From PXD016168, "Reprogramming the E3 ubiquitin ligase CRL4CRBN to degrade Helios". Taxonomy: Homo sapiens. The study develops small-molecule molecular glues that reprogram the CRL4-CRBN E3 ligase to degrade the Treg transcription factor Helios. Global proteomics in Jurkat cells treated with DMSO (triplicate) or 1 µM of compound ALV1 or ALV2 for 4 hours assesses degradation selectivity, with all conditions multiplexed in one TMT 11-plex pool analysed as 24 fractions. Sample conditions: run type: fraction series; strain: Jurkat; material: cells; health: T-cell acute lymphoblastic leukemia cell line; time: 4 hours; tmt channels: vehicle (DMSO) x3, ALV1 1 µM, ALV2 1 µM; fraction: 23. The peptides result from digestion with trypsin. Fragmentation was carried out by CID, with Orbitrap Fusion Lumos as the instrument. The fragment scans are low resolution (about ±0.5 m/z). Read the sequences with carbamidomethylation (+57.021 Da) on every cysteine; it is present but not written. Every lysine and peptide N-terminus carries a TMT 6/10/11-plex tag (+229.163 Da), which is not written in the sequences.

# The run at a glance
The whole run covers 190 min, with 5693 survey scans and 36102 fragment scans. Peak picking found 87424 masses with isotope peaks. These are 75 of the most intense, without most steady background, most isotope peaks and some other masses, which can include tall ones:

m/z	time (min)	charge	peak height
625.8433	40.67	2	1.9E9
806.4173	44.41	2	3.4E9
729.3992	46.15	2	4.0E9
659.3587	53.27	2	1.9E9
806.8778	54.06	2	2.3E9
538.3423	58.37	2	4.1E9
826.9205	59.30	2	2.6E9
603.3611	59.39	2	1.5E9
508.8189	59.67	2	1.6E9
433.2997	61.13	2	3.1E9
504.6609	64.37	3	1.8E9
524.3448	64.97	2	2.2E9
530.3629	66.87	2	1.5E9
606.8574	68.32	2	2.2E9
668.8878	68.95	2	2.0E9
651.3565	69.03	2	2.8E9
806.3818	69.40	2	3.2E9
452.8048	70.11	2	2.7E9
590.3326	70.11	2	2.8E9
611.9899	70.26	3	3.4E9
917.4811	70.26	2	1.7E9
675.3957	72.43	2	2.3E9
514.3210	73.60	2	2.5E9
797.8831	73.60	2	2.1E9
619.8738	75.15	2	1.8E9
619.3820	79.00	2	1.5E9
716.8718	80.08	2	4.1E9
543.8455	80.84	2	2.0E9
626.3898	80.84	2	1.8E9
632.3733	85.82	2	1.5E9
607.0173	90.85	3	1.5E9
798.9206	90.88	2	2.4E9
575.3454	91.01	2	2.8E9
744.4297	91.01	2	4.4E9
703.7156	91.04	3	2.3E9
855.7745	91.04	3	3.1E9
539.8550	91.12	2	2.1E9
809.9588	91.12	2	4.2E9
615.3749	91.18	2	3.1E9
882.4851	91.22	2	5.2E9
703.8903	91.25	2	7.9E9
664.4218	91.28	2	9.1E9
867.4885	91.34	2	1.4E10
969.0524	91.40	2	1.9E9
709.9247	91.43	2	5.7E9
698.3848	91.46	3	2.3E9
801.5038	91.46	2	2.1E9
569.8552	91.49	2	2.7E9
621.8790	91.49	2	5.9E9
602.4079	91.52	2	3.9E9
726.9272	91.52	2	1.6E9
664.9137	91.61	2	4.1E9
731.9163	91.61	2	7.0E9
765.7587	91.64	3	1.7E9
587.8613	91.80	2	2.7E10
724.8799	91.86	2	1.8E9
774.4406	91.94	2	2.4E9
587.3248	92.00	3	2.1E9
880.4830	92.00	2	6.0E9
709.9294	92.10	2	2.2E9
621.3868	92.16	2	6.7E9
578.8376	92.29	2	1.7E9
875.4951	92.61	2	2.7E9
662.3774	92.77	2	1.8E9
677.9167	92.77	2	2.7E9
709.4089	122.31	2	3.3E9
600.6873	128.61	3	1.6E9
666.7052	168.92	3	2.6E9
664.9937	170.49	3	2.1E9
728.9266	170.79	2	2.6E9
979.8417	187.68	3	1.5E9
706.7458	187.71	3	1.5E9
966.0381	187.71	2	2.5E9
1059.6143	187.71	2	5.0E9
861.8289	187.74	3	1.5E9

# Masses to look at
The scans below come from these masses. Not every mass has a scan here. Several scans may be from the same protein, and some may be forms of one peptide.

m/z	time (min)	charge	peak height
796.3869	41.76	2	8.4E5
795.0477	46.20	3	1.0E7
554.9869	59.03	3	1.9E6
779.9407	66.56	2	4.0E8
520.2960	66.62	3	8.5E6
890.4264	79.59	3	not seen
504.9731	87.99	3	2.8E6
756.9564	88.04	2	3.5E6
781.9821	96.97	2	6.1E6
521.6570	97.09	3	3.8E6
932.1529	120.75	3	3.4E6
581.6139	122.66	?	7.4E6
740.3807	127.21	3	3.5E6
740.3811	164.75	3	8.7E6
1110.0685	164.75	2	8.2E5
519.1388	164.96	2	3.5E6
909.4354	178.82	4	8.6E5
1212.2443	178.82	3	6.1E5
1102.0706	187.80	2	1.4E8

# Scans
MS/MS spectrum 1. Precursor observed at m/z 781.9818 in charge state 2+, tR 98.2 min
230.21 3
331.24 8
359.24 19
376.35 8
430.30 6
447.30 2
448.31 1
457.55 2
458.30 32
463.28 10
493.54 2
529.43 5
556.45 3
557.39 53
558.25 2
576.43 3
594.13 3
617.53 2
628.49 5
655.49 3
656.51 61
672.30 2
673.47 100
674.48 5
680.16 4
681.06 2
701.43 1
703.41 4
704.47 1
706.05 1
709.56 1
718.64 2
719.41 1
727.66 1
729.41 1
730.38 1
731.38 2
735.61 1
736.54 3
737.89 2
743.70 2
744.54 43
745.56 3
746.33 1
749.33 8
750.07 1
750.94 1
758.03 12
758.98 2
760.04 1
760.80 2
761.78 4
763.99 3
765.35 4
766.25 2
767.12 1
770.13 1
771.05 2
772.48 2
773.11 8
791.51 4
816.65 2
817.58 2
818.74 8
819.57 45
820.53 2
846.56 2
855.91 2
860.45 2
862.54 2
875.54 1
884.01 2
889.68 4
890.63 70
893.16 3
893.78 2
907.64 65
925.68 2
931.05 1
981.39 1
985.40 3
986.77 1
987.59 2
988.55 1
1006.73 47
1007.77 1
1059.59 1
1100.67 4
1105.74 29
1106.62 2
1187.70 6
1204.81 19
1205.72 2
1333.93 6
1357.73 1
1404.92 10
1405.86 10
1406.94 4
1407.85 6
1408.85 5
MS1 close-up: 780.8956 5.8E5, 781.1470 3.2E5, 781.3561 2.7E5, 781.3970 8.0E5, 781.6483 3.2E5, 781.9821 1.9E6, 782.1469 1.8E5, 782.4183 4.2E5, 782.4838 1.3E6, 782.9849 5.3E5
Interpreted peaks:
y1 +K	376.35
y2 +S	463.28
y3 +L	576.43
y4 +P	673.47
y5 +A	744.54
y6 +Y	907.64
y7 +V	1006.73
y8 +V	1105.74
y9 +V	1204.81
b1 +E	359.24
b2 +V	458.30
b3 +V	557.39
b4 +V	656.51
b5 +Y	819.57
b6 +A	890.63
b8 +PL	1100.67
b9 +S	1187.70
y4-H2O	655.49
y6-H2O	889.68
a1	331.24
a2	430.30
a3	529.43
a4	628.49
a5	791.51
a6	862.54
prec-H2O²⁺	773.11
b3 iso1	558.25
y4 iso1	674.48
y5 iso1	745.56
b5 iso1	820.53
y7 iso1	1007.77
y8 iso1	1106.62
y9 iso1	1205.72
Shortlist:
1) EVVVYAPLSK | 0.99
From: Lymphoid-specific helicase (HELLS, Q9NRZ9)

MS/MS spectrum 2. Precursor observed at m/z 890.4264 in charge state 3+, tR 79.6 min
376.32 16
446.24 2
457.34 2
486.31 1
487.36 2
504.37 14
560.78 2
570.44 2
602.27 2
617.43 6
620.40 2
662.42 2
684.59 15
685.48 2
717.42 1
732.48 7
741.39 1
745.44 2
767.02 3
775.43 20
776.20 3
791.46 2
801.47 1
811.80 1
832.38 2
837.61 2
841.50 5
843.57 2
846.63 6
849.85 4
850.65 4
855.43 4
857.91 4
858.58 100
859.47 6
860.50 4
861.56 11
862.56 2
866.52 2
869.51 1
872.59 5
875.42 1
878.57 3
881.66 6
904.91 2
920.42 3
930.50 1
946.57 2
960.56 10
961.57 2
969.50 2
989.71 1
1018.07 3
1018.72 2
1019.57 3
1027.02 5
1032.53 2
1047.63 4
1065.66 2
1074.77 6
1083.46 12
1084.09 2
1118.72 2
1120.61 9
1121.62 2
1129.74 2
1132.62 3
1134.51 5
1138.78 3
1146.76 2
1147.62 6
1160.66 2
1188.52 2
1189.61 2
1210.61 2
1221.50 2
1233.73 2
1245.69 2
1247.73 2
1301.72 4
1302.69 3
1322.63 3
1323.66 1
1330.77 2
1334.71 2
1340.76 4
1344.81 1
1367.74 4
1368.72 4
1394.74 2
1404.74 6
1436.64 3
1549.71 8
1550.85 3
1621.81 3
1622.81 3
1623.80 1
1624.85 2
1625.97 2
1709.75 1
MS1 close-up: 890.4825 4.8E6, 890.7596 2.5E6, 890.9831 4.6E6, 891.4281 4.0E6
Interpreted peaks:
y1 +K	376.32
y2 +Q	504.37
y3 +L	617.43
y4 +D	732.48
y5 +E	861.56
y6 +V	960.56
y7 +C	1120.61
b8	1134.51
b9 +S	1221.50
b10 +T	1322.63
b11 +N	1436.64
b12 +L	1549.71
b12²⁺	775.43
b14²⁺ +CV	904.91
b15²⁺ +E	969.50
b16²⁺ +D	1027.02
b17²⁺ +L	1083.46
y2-NH3	487.36
y5-H2O	843.57
b16-H2O²⁺	1018.07
y5 iso1	862.56
y6 iso1	961.57
y7 iso1	1121.62
b10 iso1	1323.66
b12 iso1	1550.85
Shortlist:
1) ENEDENSSSTNLCVEDLQK | 0.99
From: Lymphoid-specific helicase (HELLS, Q9NRZ9)

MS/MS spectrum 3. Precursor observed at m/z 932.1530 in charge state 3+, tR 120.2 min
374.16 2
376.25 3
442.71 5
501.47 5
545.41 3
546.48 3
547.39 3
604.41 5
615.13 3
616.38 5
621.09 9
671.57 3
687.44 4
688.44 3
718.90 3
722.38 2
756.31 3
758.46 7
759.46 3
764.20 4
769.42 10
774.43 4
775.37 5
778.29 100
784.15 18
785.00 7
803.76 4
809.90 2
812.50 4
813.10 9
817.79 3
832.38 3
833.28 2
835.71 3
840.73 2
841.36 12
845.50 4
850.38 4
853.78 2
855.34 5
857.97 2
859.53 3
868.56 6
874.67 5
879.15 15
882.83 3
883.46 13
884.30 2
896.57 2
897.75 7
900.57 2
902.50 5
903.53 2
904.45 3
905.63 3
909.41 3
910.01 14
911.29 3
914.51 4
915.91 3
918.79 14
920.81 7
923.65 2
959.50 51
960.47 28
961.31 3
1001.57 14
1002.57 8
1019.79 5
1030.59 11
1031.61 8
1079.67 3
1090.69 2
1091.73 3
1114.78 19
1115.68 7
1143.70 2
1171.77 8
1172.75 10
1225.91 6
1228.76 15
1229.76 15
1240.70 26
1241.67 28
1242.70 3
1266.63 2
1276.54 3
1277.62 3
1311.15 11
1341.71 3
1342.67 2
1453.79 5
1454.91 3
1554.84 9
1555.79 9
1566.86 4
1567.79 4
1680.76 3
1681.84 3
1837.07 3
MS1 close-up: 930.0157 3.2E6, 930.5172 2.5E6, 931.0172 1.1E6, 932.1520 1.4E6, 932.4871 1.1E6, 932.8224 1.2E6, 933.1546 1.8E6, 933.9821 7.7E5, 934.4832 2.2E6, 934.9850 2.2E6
Interpreted peaks:
y5	604.41
y8 +PEE	959.50
y9 +A	1030.59
y11 +PL	1240.70
y11²⁺	621.09
y12 +T	1341.71
y14 +PQ	1566.86
y14²⁺	784.15
y15²⁺ +G	812.50
y16²⁺ +G	841.36
y17²⁺ +L	897.75
y25²⁺	1225.91
b3 +DSL	545.41
b4 +A	616.38
b5 +A	687.44
b6 +A	758.46
b7 +S	845.50
b8 +G	902.50
b9 +V	1001.57
b10 +L	1114.78
b11 +G	1171.77
b12 +G	1228.76
b14 +PQ	1453.79
b15 +T	1554.84
b15²⁺	778.29
b17²⁺ +PL	883.46
b18²⁺ +A	918.79
b25²⁺	1311.15
b6 iso1	759.46
b8 iso1	903.53
y8 iso1	960.47
b9 iso1	1002.57
b10 iso1	1115.68
y12 iso1	1342.67
b14 iso1	1454.91
b15 iso1	1555.79
y14 iso1	1567.79
Shortlist:
1) DSLAAASGVLGGPQTPLAPEEETQAR | 0.99
From: Choline/ethanolamine transporter FLVCR1 (FLVCR1, Q9Y5Y0)

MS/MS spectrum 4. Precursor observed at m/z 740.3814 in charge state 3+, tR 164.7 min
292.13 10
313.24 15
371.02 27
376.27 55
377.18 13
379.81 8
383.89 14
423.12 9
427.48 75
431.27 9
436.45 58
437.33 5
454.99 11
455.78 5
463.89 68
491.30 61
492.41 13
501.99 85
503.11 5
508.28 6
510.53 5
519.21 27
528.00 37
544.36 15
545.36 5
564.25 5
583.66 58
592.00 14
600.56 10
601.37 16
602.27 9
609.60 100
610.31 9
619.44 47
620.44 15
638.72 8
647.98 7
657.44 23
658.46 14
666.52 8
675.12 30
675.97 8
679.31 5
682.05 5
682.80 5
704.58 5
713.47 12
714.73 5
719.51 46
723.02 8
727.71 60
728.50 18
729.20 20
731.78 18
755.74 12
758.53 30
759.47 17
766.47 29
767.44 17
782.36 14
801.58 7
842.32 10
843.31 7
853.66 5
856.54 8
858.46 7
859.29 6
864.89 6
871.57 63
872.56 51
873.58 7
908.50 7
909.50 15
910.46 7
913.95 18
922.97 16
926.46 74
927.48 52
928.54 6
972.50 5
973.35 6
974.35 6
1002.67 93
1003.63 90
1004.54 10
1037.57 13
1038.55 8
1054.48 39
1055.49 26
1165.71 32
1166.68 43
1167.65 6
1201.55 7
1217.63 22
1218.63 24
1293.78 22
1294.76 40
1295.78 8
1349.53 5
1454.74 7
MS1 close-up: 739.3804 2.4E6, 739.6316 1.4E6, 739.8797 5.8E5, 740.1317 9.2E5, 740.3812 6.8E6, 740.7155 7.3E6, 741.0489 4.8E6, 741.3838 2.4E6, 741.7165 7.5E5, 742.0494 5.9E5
Interpreted peaks:
y1 +K	376.27
y2 +D	491.30
y3 +Q	619.44
y4 +M(ox)	766.47
y4²⁺	383.89
y5 +C	926.46
y5²⁺	463.89
y6 +Q	1054.48
y6²⁺	528.00
y7 +Y	1217.63
y7²⁺	609.60
y8²⁺ +M	675.12
y9²⁺ +L	731.78
y10²⁺ +T	782.36
b2 +SN	431.27
b3 +I	544.36
b4 +L	657.44
b5 +T	758.53
b6 +L	871.57
b7 +M	1002.67
b7²⁺	501.99
b8 +Y	1165.71
b8²⁺	583.66
b9 +Q	1293.78
b10²⁺ +C	727.71
b12²⁺ +M(ox)Q	864.89
y3-H2O	601.37
y5-H2O	908.50
y5-NH3	909.50
y6-NH3	1037.57
b6-H2O	853.66
y1 iso1	377.18
y2 iso1	492.41
b3 iso1	545.36
y3 iso1	620.44
b5 iso1	759.47
y4 iso1	767.44
y5-NH3 iso1	910.46
y5 iso1	927.48
y6-NH3 iso1	1038.55
y6 iso1	1055.49
Shortlist:
1) SNILTLMYQCM(ox)QDK | 0.99
From: Transportin-1 (TNPO1, Q92973)

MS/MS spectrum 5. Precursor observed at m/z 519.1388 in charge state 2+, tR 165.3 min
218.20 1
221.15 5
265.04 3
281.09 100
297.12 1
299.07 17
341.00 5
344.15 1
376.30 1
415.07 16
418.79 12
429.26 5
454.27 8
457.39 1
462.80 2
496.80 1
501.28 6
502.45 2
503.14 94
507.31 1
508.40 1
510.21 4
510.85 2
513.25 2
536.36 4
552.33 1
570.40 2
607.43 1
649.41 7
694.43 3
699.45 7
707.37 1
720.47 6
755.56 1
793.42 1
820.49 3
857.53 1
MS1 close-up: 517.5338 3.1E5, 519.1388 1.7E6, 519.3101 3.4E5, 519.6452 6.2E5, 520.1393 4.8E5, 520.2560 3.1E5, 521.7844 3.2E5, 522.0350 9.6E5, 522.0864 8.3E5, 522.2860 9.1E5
Interpreted peaks: -
Shortlist: unidentified

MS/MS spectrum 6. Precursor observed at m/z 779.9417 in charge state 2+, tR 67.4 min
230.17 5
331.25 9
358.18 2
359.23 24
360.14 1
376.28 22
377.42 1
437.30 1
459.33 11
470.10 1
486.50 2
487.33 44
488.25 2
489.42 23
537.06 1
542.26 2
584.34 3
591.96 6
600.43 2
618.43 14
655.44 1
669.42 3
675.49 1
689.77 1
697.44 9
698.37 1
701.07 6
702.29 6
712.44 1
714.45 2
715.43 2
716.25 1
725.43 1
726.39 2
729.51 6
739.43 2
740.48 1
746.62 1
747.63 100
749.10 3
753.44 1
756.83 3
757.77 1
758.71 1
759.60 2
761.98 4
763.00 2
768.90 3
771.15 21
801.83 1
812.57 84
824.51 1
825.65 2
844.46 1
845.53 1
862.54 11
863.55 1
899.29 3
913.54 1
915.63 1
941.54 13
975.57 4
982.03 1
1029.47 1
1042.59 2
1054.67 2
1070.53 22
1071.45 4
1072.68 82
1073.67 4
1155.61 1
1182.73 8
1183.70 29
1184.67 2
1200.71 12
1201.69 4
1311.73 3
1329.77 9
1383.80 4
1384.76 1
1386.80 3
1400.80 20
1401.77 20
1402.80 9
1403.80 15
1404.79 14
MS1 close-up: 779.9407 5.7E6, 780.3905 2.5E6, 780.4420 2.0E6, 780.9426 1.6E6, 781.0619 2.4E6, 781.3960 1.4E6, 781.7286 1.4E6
Interpreted peaks:
y1 +K	376.28
y2 +L	489.42
y3 +E	618.43
y4 +E	747.63
y5 +D	862.54
y6 +L	975.57
y7 +P	1072.68
y8 +Q	1200.71
b1 +E	359.23
b2 +Q	487.33
b3 +P	584.34
b4 +L	697.44
b5 +D	812.57
b6 +E	941.54
b7 +E	1070.53
b8 +L	1183.70
y3-H2O	600.43
y4-H2O	729.51
y7-H2O	1054.67
y8-H2O	1182.73
y8-H2O²⁺	591.96
a1	331.25
a2	459.33
a4	669.42
a7	1042.59
prec-H2O²⁺	771.15
b1 iso1	360.14
y1 iso1	377.42
b2 iso1	488.25
b4 iso1	698.37
y5 iso1	863.55
b7 iso1	1071.45
y7 iso1	1073.67
b8 iso1	1184.67
y8 iso1	1201.69
Shortlist:
1) EQPLDEELK | 0.99
From: Sodium/potassium-transporting ATPase subunit alpha-1 (ATP1A1, P05023)

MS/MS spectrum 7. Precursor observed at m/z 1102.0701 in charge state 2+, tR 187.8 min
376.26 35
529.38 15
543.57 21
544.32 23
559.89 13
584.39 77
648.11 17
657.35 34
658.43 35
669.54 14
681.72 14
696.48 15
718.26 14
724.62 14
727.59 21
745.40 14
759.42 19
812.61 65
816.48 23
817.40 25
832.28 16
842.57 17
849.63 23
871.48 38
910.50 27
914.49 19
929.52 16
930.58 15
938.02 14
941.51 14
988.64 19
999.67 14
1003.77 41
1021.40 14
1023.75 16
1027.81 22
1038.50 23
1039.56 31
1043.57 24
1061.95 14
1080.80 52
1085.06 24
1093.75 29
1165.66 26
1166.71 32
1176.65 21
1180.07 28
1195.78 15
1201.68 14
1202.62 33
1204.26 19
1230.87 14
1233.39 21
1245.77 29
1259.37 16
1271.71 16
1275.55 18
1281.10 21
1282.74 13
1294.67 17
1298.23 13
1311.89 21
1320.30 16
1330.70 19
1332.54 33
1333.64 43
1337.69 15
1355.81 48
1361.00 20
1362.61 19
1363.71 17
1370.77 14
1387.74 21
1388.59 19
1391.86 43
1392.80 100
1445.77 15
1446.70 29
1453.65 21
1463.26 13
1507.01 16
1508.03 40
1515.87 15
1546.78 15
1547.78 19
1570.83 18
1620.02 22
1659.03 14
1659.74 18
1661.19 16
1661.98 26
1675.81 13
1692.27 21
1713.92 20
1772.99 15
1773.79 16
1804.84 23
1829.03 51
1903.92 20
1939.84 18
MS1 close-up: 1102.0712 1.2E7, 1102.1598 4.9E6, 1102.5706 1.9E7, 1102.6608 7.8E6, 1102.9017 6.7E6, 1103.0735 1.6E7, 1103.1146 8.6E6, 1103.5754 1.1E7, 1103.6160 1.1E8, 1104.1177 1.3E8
Against scan 4, this peptide measures about 16.00 Da lighter. The peaks in common include scan 4's b3, b4, b6, b8 and y1. Shifted by that mass: that scan's y5 to 910.50, y6 to 1038.50.
Interpreted peaks:
y1 +K	376.26
y5	910.50
y6 +Q	1038.50
y8 +MY	1332.54
y9 +L	1445.77
y10 +T	1546.78
y11 +L	1659.74
y12 +I	1772.99
b3 +SNI	544.32
b4 +L	657.35
b6 +TL	871.48
b8 +MY	1165.66
b10 +QC	1453.65
y6-NH3	1021.40
y12 iso1	1773.79
Shortlist:
1) SNILTLMYQCMQDK | 0.90
From: Transportin-1 (TNPO1, Q92973)

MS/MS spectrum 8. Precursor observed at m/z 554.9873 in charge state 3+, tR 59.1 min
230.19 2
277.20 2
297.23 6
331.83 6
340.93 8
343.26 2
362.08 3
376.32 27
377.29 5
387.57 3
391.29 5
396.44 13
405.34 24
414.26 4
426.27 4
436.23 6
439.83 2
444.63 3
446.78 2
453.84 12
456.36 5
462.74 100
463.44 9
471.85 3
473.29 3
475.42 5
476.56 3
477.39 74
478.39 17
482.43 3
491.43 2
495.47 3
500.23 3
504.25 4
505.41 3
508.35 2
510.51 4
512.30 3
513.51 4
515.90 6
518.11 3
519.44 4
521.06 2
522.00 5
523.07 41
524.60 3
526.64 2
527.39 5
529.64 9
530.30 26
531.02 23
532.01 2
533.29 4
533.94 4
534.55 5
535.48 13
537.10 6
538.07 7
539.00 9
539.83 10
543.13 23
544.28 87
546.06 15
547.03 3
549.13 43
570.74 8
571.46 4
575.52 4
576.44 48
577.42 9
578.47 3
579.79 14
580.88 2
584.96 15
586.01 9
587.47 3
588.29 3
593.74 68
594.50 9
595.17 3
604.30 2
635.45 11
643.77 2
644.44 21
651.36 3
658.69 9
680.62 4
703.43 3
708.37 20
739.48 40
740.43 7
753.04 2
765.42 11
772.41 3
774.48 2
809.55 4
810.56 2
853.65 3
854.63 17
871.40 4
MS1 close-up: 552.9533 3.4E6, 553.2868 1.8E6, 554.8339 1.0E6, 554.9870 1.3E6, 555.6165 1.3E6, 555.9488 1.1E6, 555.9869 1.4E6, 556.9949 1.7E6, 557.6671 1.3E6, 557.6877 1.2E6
Interpreted peaks:
y1 +K	376.32
y2 +T	477.39
y3 +V	576.44
y4 +Y	739.48
y5 +N(deam)	854.63
b1 +L	343.26
b2 +L	456.36
b4²⁺ +HS	340.93
b5 +E	809.55
b5²⁺	405.34
b6²⁺ +N(deam)	462.74
b7²⁺ +Y	544.28
b8²⁺ +V	593.74
b9²⁺ +T	644.44
b5-H2O²⁺	396.44
b6-H2O²⁺	453.84
b7-H2O²⁺	535.48
b8-H2O²⁺	584.96
b9-H2O²⁺	635.45
prec-H2O³⁺	549.13
y1 iso1	377.29
y2 iso1	478.39
y3 iso1	577.42
y4 iso1	740.43
b5 iso1	810.56
Shortlist:
1) LLHSEN(deam)YVTK | 0.98
From: Calcium-binding protein 39 (CAB39, Q9Y376)

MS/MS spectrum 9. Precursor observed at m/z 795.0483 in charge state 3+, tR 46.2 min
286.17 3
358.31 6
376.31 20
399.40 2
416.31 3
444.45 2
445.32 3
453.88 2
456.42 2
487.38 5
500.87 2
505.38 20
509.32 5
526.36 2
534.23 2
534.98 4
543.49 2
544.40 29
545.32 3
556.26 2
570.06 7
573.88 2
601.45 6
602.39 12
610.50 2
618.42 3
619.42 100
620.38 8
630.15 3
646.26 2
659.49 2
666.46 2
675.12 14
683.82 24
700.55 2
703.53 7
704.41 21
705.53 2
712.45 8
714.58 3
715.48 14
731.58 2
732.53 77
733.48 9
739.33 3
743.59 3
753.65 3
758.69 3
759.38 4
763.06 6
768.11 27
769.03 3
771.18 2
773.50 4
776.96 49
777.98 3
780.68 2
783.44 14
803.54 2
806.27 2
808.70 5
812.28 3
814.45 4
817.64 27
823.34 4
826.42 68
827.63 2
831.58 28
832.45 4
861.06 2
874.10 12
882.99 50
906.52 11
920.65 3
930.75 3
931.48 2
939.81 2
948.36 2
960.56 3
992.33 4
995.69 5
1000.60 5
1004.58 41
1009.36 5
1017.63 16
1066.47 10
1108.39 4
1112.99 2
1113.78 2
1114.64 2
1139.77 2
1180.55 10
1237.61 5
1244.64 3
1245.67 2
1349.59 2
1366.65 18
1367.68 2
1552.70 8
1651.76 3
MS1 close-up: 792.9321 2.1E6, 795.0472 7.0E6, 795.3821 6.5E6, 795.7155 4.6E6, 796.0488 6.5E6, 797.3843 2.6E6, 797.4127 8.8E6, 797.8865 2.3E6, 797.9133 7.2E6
Interpreted peaks:
y1 +K	376.31
y2 +E	505.38
y3 +N	619.42
y4 +I	732.53
y5 +V	831.58
y5²⁺	416.31
y6 +E	960.56
y7 +G	1017.63
y7²⁺	509.32
y8²⁺ +E	573.88
y10²⁺ +NG	659.49
y11²⁺ +C	739.33
y14²⁺ +CSD	920.65
b2 +QS	445.32
b3 +V	544.40
b4 +C	704.41
b6 +SD	906.52
b7 +C	1066.47
b8 +N	1180.55
b9 +G	1237.61
b10 +E	1366.65
b10²⁺	683.82
b11²⁺ +G	712.45
b12 +E	1552.70
b12²⁺	776.96
b13 +V	1651.76
b13²⁺	826.42
b14²⁺ +I	882.99
b16²⁺ +NE	1004.58
y2-H2O	487.38
y3-H2O	601.45
y4-H2O	714.58
y4-NH3	715.48
y7-NH3	1000.60
b5-H2O	773.50
b10-NH3	1349.59
b10-H2O²⁺	675.12
b12-H2O²⁺	768.11
b13-H2O²⁺	817.64
b14-H2O²⁺	874.10
y9²⁺ or y3-NH3	602.39
b3 iso1	545.32
y3 iso1	620.38
b4 iso1	705.53
y4 iso1	733.48
y5 iso1	832.45
b10 iso1	1367.68
Shortlist:
1) QSVCSDCNGEGEVINEK | 0.99
From: DnaJ homolog subfamily A member 2 (DNAJA2, O60884)

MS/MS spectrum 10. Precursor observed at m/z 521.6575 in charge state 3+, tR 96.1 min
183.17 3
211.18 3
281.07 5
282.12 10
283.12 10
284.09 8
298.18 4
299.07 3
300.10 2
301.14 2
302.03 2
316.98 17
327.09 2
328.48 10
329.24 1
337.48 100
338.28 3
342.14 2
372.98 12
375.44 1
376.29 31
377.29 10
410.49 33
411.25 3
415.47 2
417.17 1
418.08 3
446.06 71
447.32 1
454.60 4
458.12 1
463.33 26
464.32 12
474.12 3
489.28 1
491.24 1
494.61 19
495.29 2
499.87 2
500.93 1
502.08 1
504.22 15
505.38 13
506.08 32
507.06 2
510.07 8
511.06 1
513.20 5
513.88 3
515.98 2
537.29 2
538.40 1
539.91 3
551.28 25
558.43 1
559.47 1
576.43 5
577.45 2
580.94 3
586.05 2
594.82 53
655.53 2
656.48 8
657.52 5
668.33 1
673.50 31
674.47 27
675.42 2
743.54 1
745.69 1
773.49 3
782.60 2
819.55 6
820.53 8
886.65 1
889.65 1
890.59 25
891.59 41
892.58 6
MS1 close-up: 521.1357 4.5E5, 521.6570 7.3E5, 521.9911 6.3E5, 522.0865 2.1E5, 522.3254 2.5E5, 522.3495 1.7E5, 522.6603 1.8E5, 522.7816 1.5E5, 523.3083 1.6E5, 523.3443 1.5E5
The same neutral mass as scan 1, in a different charge state, but 2 min earlier. The peaks in common include that scan's b4, b5, b6, y1, y2, y3 and y4.
Interpreted peaks:
y1 +K	376.29
y2 +S	463.33
y3 +L	576.43
y4 +P	673.50
y4²⁺	337.48
y5²⁺ +A	372.98
y7²⁺ +VY	504.22
b4	656.48
b5 +Y	819.55
b5²⁺	410.49
b6 +A	890.59
b6²⁺	446.06
b7²⁺ +P	494.61
b8²⁺ +L	551.28
b9²⁺ +S	594.82
y1 iso1	377.29
Shortlist:
1) EVVVYAPLSK | 0.99
From: Lymphoid-specific helicase (HELLS, Q9NRZ9)

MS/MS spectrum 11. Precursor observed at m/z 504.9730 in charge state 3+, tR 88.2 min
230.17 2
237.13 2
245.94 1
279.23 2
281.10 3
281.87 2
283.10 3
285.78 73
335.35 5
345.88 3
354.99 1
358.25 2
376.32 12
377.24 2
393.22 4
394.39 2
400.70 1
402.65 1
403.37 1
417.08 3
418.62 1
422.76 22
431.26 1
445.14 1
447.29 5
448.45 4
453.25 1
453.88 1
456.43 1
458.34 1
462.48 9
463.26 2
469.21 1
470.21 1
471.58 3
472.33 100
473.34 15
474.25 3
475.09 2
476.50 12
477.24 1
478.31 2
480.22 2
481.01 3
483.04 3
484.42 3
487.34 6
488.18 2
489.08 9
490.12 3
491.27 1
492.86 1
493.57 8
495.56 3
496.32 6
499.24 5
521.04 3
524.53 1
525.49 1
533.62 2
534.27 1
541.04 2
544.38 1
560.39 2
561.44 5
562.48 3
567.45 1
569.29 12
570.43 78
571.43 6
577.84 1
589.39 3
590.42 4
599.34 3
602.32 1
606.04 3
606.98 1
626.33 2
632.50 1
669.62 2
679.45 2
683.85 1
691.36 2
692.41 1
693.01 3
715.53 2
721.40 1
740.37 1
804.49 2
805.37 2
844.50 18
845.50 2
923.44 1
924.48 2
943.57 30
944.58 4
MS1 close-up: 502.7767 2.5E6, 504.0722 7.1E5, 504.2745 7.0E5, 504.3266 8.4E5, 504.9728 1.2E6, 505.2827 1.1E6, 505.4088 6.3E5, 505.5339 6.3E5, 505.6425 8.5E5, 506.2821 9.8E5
Interpreted peaks:
y1 +K	376.32
y2 +P	473.34
y3 +P	570.43
y3²⁺	285.78
y4 +V	669.62
b5	715.53
b6 +E	844.50
b6²⁺	422.76
b7 +V	943.57
b7²⁺	472.33
b9²⁺ +PP	569.29
y1 iso1	377.24
y2 iso1	474.25
y3 iso1	571.43
b6 iso1	845.50
b7 iso1	944.58
Shortlist:
1) SDVALEVPPK | 0.99
From: Lymphoid-specific helicase (HELLS, Q9NRZ9)

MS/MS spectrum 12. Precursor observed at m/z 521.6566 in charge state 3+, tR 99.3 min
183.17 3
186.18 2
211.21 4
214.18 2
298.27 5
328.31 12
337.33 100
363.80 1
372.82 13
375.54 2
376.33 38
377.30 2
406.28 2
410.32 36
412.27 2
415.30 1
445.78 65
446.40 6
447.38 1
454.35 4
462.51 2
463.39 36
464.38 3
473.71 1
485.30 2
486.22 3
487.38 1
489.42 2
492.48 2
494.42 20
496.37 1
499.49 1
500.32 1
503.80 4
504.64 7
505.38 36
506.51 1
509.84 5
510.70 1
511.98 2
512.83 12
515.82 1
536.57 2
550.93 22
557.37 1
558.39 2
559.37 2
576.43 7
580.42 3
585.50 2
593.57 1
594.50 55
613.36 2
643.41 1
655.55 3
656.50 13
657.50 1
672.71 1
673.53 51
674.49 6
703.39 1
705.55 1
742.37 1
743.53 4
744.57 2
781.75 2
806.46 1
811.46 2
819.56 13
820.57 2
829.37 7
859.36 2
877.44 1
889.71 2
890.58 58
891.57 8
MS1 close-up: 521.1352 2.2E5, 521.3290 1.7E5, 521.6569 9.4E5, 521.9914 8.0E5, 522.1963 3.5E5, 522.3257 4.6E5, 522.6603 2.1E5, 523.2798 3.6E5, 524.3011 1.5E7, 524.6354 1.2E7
The same neutral mass as scan 1, at another charge. Recurring here: that scan's b4, b5, b6, y1, y2, y3 and y4.
Interpreted peaks:
y1 +K	376.33
y2 +S	463.39
y3 +L	576.43
y4 +P	673.53
y4²⁺	337.33
y5²⁺ +A	372.82
y6²⁺ +Y	454.35
y7²⁺ +V	503.80
b4	656.50
b5 +Y	819.56
b5²⁺	410.32
b6 +A	890.58
b6²⁺	445.78
b7²⁺ +P	494.42
b8²⁺ +L	550.93
b9²⁺ +S	594.50
y4-H2O	655.55
y1 iso1	377.30
y2 iso1	464.38
b4 iso1	657.50
y4 iso1	674.49
b5 iso1	820.57
b6 iso1	891.57
Shortlist:
1) EVVVYAPLSK | 0.99
From: Lymphoid-specific helicase (HELLS, Q9NRZ9)

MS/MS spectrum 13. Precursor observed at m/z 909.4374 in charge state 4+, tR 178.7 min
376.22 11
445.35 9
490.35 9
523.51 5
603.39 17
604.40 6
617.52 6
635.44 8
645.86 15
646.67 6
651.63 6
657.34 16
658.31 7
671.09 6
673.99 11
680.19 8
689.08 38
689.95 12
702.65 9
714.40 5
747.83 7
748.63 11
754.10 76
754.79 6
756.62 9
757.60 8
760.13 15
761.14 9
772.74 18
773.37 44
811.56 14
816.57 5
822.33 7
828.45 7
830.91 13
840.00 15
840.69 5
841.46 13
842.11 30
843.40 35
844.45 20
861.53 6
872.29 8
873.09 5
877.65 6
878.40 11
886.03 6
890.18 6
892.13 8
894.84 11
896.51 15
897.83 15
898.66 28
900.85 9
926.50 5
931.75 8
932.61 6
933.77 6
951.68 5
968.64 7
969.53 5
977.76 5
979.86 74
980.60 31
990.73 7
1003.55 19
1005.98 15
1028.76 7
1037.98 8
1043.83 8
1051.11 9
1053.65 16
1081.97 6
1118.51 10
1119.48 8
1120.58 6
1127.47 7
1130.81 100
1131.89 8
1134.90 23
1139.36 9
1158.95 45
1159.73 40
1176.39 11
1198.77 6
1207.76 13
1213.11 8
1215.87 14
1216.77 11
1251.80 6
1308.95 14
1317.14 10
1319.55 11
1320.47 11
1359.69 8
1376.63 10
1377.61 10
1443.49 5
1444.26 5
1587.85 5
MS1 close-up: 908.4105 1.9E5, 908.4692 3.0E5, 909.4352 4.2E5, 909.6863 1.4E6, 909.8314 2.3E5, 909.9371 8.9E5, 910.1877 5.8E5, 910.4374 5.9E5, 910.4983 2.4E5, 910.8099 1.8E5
Interpreted peaks:
y1 +K	376.22
y2 +N	490.35
y3 +L	603.39
y7²⁺	523.51
y9²⁺ +ST	617.52
y10²⁺ +G	645.86
y12²⁺ +DL	760.13
y13²⁺ +Y	841.46
y15²⁺ +YL	979.86
y18³⁺ +PGF	754.10
y19²⁺ +G	1158.95
y20²⁺ +N	1215.87
y22²⁺ +DS	1317.14
y22³⁺	878.40
y23³⁺ +C	931.75
b3 +ASG	445.35
b5 +PD	657.34
b6 +G	714.40
b7 +E	843.40
b8 +C	1003.55
b9 +D	1118.51
b11 +SN	1319.55
b12 +G	1376.63
b12²⁺	689.08
y16³⁺ or y11²⁺	702.65
y3 iso1	604.40
b5 iso1	658.31
b7 iso1	844.45
b9 iso1	1119.48
b11 iso1	1320.47
b12 iso1	1377.61
Shortlist:
1) ASGPDGECDSNGPGFYLYDLGSTHGTFLNK | 0.99
From: Kanadaptin (SLC4A1AP, Q9BWU0)

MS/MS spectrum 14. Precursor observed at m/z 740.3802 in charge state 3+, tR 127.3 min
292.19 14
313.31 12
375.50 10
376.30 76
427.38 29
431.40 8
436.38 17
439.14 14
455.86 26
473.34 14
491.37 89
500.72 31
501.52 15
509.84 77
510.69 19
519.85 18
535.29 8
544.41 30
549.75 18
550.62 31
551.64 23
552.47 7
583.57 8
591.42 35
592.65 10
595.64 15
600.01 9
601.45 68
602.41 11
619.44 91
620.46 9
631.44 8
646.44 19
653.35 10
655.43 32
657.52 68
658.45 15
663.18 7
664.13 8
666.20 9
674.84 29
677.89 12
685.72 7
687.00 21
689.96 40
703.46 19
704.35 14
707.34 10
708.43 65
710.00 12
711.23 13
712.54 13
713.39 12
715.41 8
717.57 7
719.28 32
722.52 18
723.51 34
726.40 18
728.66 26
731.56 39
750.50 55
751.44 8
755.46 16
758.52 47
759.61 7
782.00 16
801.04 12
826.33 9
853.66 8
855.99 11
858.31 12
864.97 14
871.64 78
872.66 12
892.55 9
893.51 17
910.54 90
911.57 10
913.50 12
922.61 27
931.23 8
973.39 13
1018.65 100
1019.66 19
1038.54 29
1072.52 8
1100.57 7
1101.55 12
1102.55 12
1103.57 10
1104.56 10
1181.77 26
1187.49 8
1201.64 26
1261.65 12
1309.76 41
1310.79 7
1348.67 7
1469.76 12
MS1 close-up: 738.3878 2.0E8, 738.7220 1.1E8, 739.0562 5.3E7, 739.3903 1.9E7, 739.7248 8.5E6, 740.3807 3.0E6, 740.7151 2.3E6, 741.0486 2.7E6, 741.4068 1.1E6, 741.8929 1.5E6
Same precursor as scan 4, but 37 min earlier. A modification may sit on another residue here, which would move the fragments between the two sites. The peaks in common include that scan's b6, b12²⁺, y1, y2, y3, y8²⁺, y9²⁺ and y10²⁺.
Interpreted peaks:
y1 +K	376.30
y2 +D	491.37
y3 +Q	619.44
y4 +M	750.50
y5 +C	910.54
y5²⁺	455.86
y6 +Q	1038.54
y6²⁺	519.85
y7 +Y	1201.64
y7²⁺	601.45
y8 +M(ox)	1348.67
y8²⁺	674.84
y9²⁺ +L	731.56
y10²⁺ +T	782.00
b2 +SN	431.40
b3 +I	544.41
b4 +L	657.52
b5 +T	758.52
b6 +L	871.64
b7 +M(ox)	1018.65
b7²⁺	509.84
b8 +Y	1181.77
b8²⁺	591.42
b9 +Q	1309.76
b9²⁺	655.43
b10 +C	1469.76
b11²⁺ +M	801.04
b12²⁺ +Q	864.97
b13²⁺ +D	922.61
y2-H2O	473.34
y5-NH3	893.51
b6-H2O	853.66
b9-H2O²⁺	646.44
b10-H2O²⁺	726.40
b12-H2O²⁺	855.99
b13-H2O²⁺	913.50
y3 iso1	620.46
b4 iso1	658.45
y4 iso1	751.44
b5 iso1	759.61
b6 iso1	872.66
y5 iso1	911.57
b7 iso1	1019.66
b9 iso1	1310.79
Shortlist:
1) SNILTLM(ox)YQCMQDK | 0.99
From: Transportin-1 (TNPO1, Q92973)

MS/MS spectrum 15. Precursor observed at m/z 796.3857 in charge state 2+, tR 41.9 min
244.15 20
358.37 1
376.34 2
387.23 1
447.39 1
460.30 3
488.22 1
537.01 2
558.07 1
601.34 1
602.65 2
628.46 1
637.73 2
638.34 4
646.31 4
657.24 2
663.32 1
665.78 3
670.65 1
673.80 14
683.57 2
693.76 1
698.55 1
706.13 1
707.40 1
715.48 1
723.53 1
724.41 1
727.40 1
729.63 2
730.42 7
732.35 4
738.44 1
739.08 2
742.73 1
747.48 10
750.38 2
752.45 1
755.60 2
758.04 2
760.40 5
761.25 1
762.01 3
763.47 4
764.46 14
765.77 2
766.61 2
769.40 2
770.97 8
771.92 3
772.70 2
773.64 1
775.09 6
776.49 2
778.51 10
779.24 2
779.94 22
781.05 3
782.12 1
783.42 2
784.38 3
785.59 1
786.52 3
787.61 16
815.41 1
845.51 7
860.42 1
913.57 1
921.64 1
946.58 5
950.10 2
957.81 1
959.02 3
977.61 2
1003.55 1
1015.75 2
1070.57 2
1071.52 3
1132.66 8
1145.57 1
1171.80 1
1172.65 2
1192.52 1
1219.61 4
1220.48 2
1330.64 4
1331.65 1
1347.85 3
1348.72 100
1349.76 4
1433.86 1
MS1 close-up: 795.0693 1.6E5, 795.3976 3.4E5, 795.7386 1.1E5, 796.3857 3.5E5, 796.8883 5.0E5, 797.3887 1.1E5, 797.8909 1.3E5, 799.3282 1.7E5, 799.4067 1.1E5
Interpreted peaks:
y2 +PQ	244.15
y4 +SE	460.30
y6 +GE	646.31
y7 +T	747.48
b5	732.35
b6 +L	845.51
b7 +T	946.58
b9 +GE	1132.66
b10 +S	1219.61
b11 +E	1348.72
y7-NH3	730.42
b11-H2O	1330.64
prec-H2O²⁺	787.61
b10 iso1	1220.48
b11 iso1	1349.76
Shortlist:
1) VDNSSLTGESEPQ | 0.99
From: Sodium/potassium-transporting ATPase subunit alpha-1 (ATP1A1, P05023) (or a close relative)

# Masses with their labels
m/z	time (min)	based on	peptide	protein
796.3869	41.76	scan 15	VDNSSLTGESEPQ	ATP1A1 (or a close relative)
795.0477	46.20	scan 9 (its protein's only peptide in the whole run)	QSVCSDCNGEGEVINEK	DNAJA2 (rests on one peptide)
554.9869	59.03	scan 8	LLHSEN(deam)YVTK	CAB39
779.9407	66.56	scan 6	EQPLDEELK	ATP1A1
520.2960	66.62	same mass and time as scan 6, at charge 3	EQPLDEELK	ATP1A1
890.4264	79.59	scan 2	ENEDENSSSTNLCVEDLQK	HELLS
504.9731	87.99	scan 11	SDVALEVPPK	HELLS
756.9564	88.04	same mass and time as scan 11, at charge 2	SDVALEVPPK	HELLS
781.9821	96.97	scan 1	EVVVYAPLSK	HELLS
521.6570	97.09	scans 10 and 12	EVVVYAPLSK	HELLS
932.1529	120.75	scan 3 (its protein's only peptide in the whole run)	DSLAAASGVLGGPQTPLAPEEETQAR	FLVCR1 (rests on one peptide)
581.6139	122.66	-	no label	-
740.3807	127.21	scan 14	SNILTLM(ox)YQCMQDK	TNPO1
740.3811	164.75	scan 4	SNILTLMYQCM(ox)QDK	TNPO1
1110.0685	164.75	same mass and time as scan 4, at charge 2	SNILTLMYQCM(ox)QDK	TNPO1
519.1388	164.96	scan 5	no label	-
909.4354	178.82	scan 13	ASGPDGECDSNGPGFYLYDLGSTHGTFLNK	SLC4A1AP
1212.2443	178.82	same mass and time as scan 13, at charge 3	ASGPDGECDSNGPGFYLYDLGSTHGTFLNK	SLC4A1AP
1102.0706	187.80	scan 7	SNILTLMYQCMQDK	TNPO1

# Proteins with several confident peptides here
- Scans 1, 2, 10, 11 and 12: 3 peptides of Lymphoid-specific helicase (HELLS, Q9NRZ9). These scans cover residues 157-175, 454-463 and 465-474 of its 838 residues.
- Scans 6 and 15: 2 peptides of Sodium/potassium-transporting ATPase subunit alpha-1 (ATP1A1, P05023). These scans cover residues 213-225 and 527-535 of its 1023 residues. 1 of the peptides could also come from a close relative.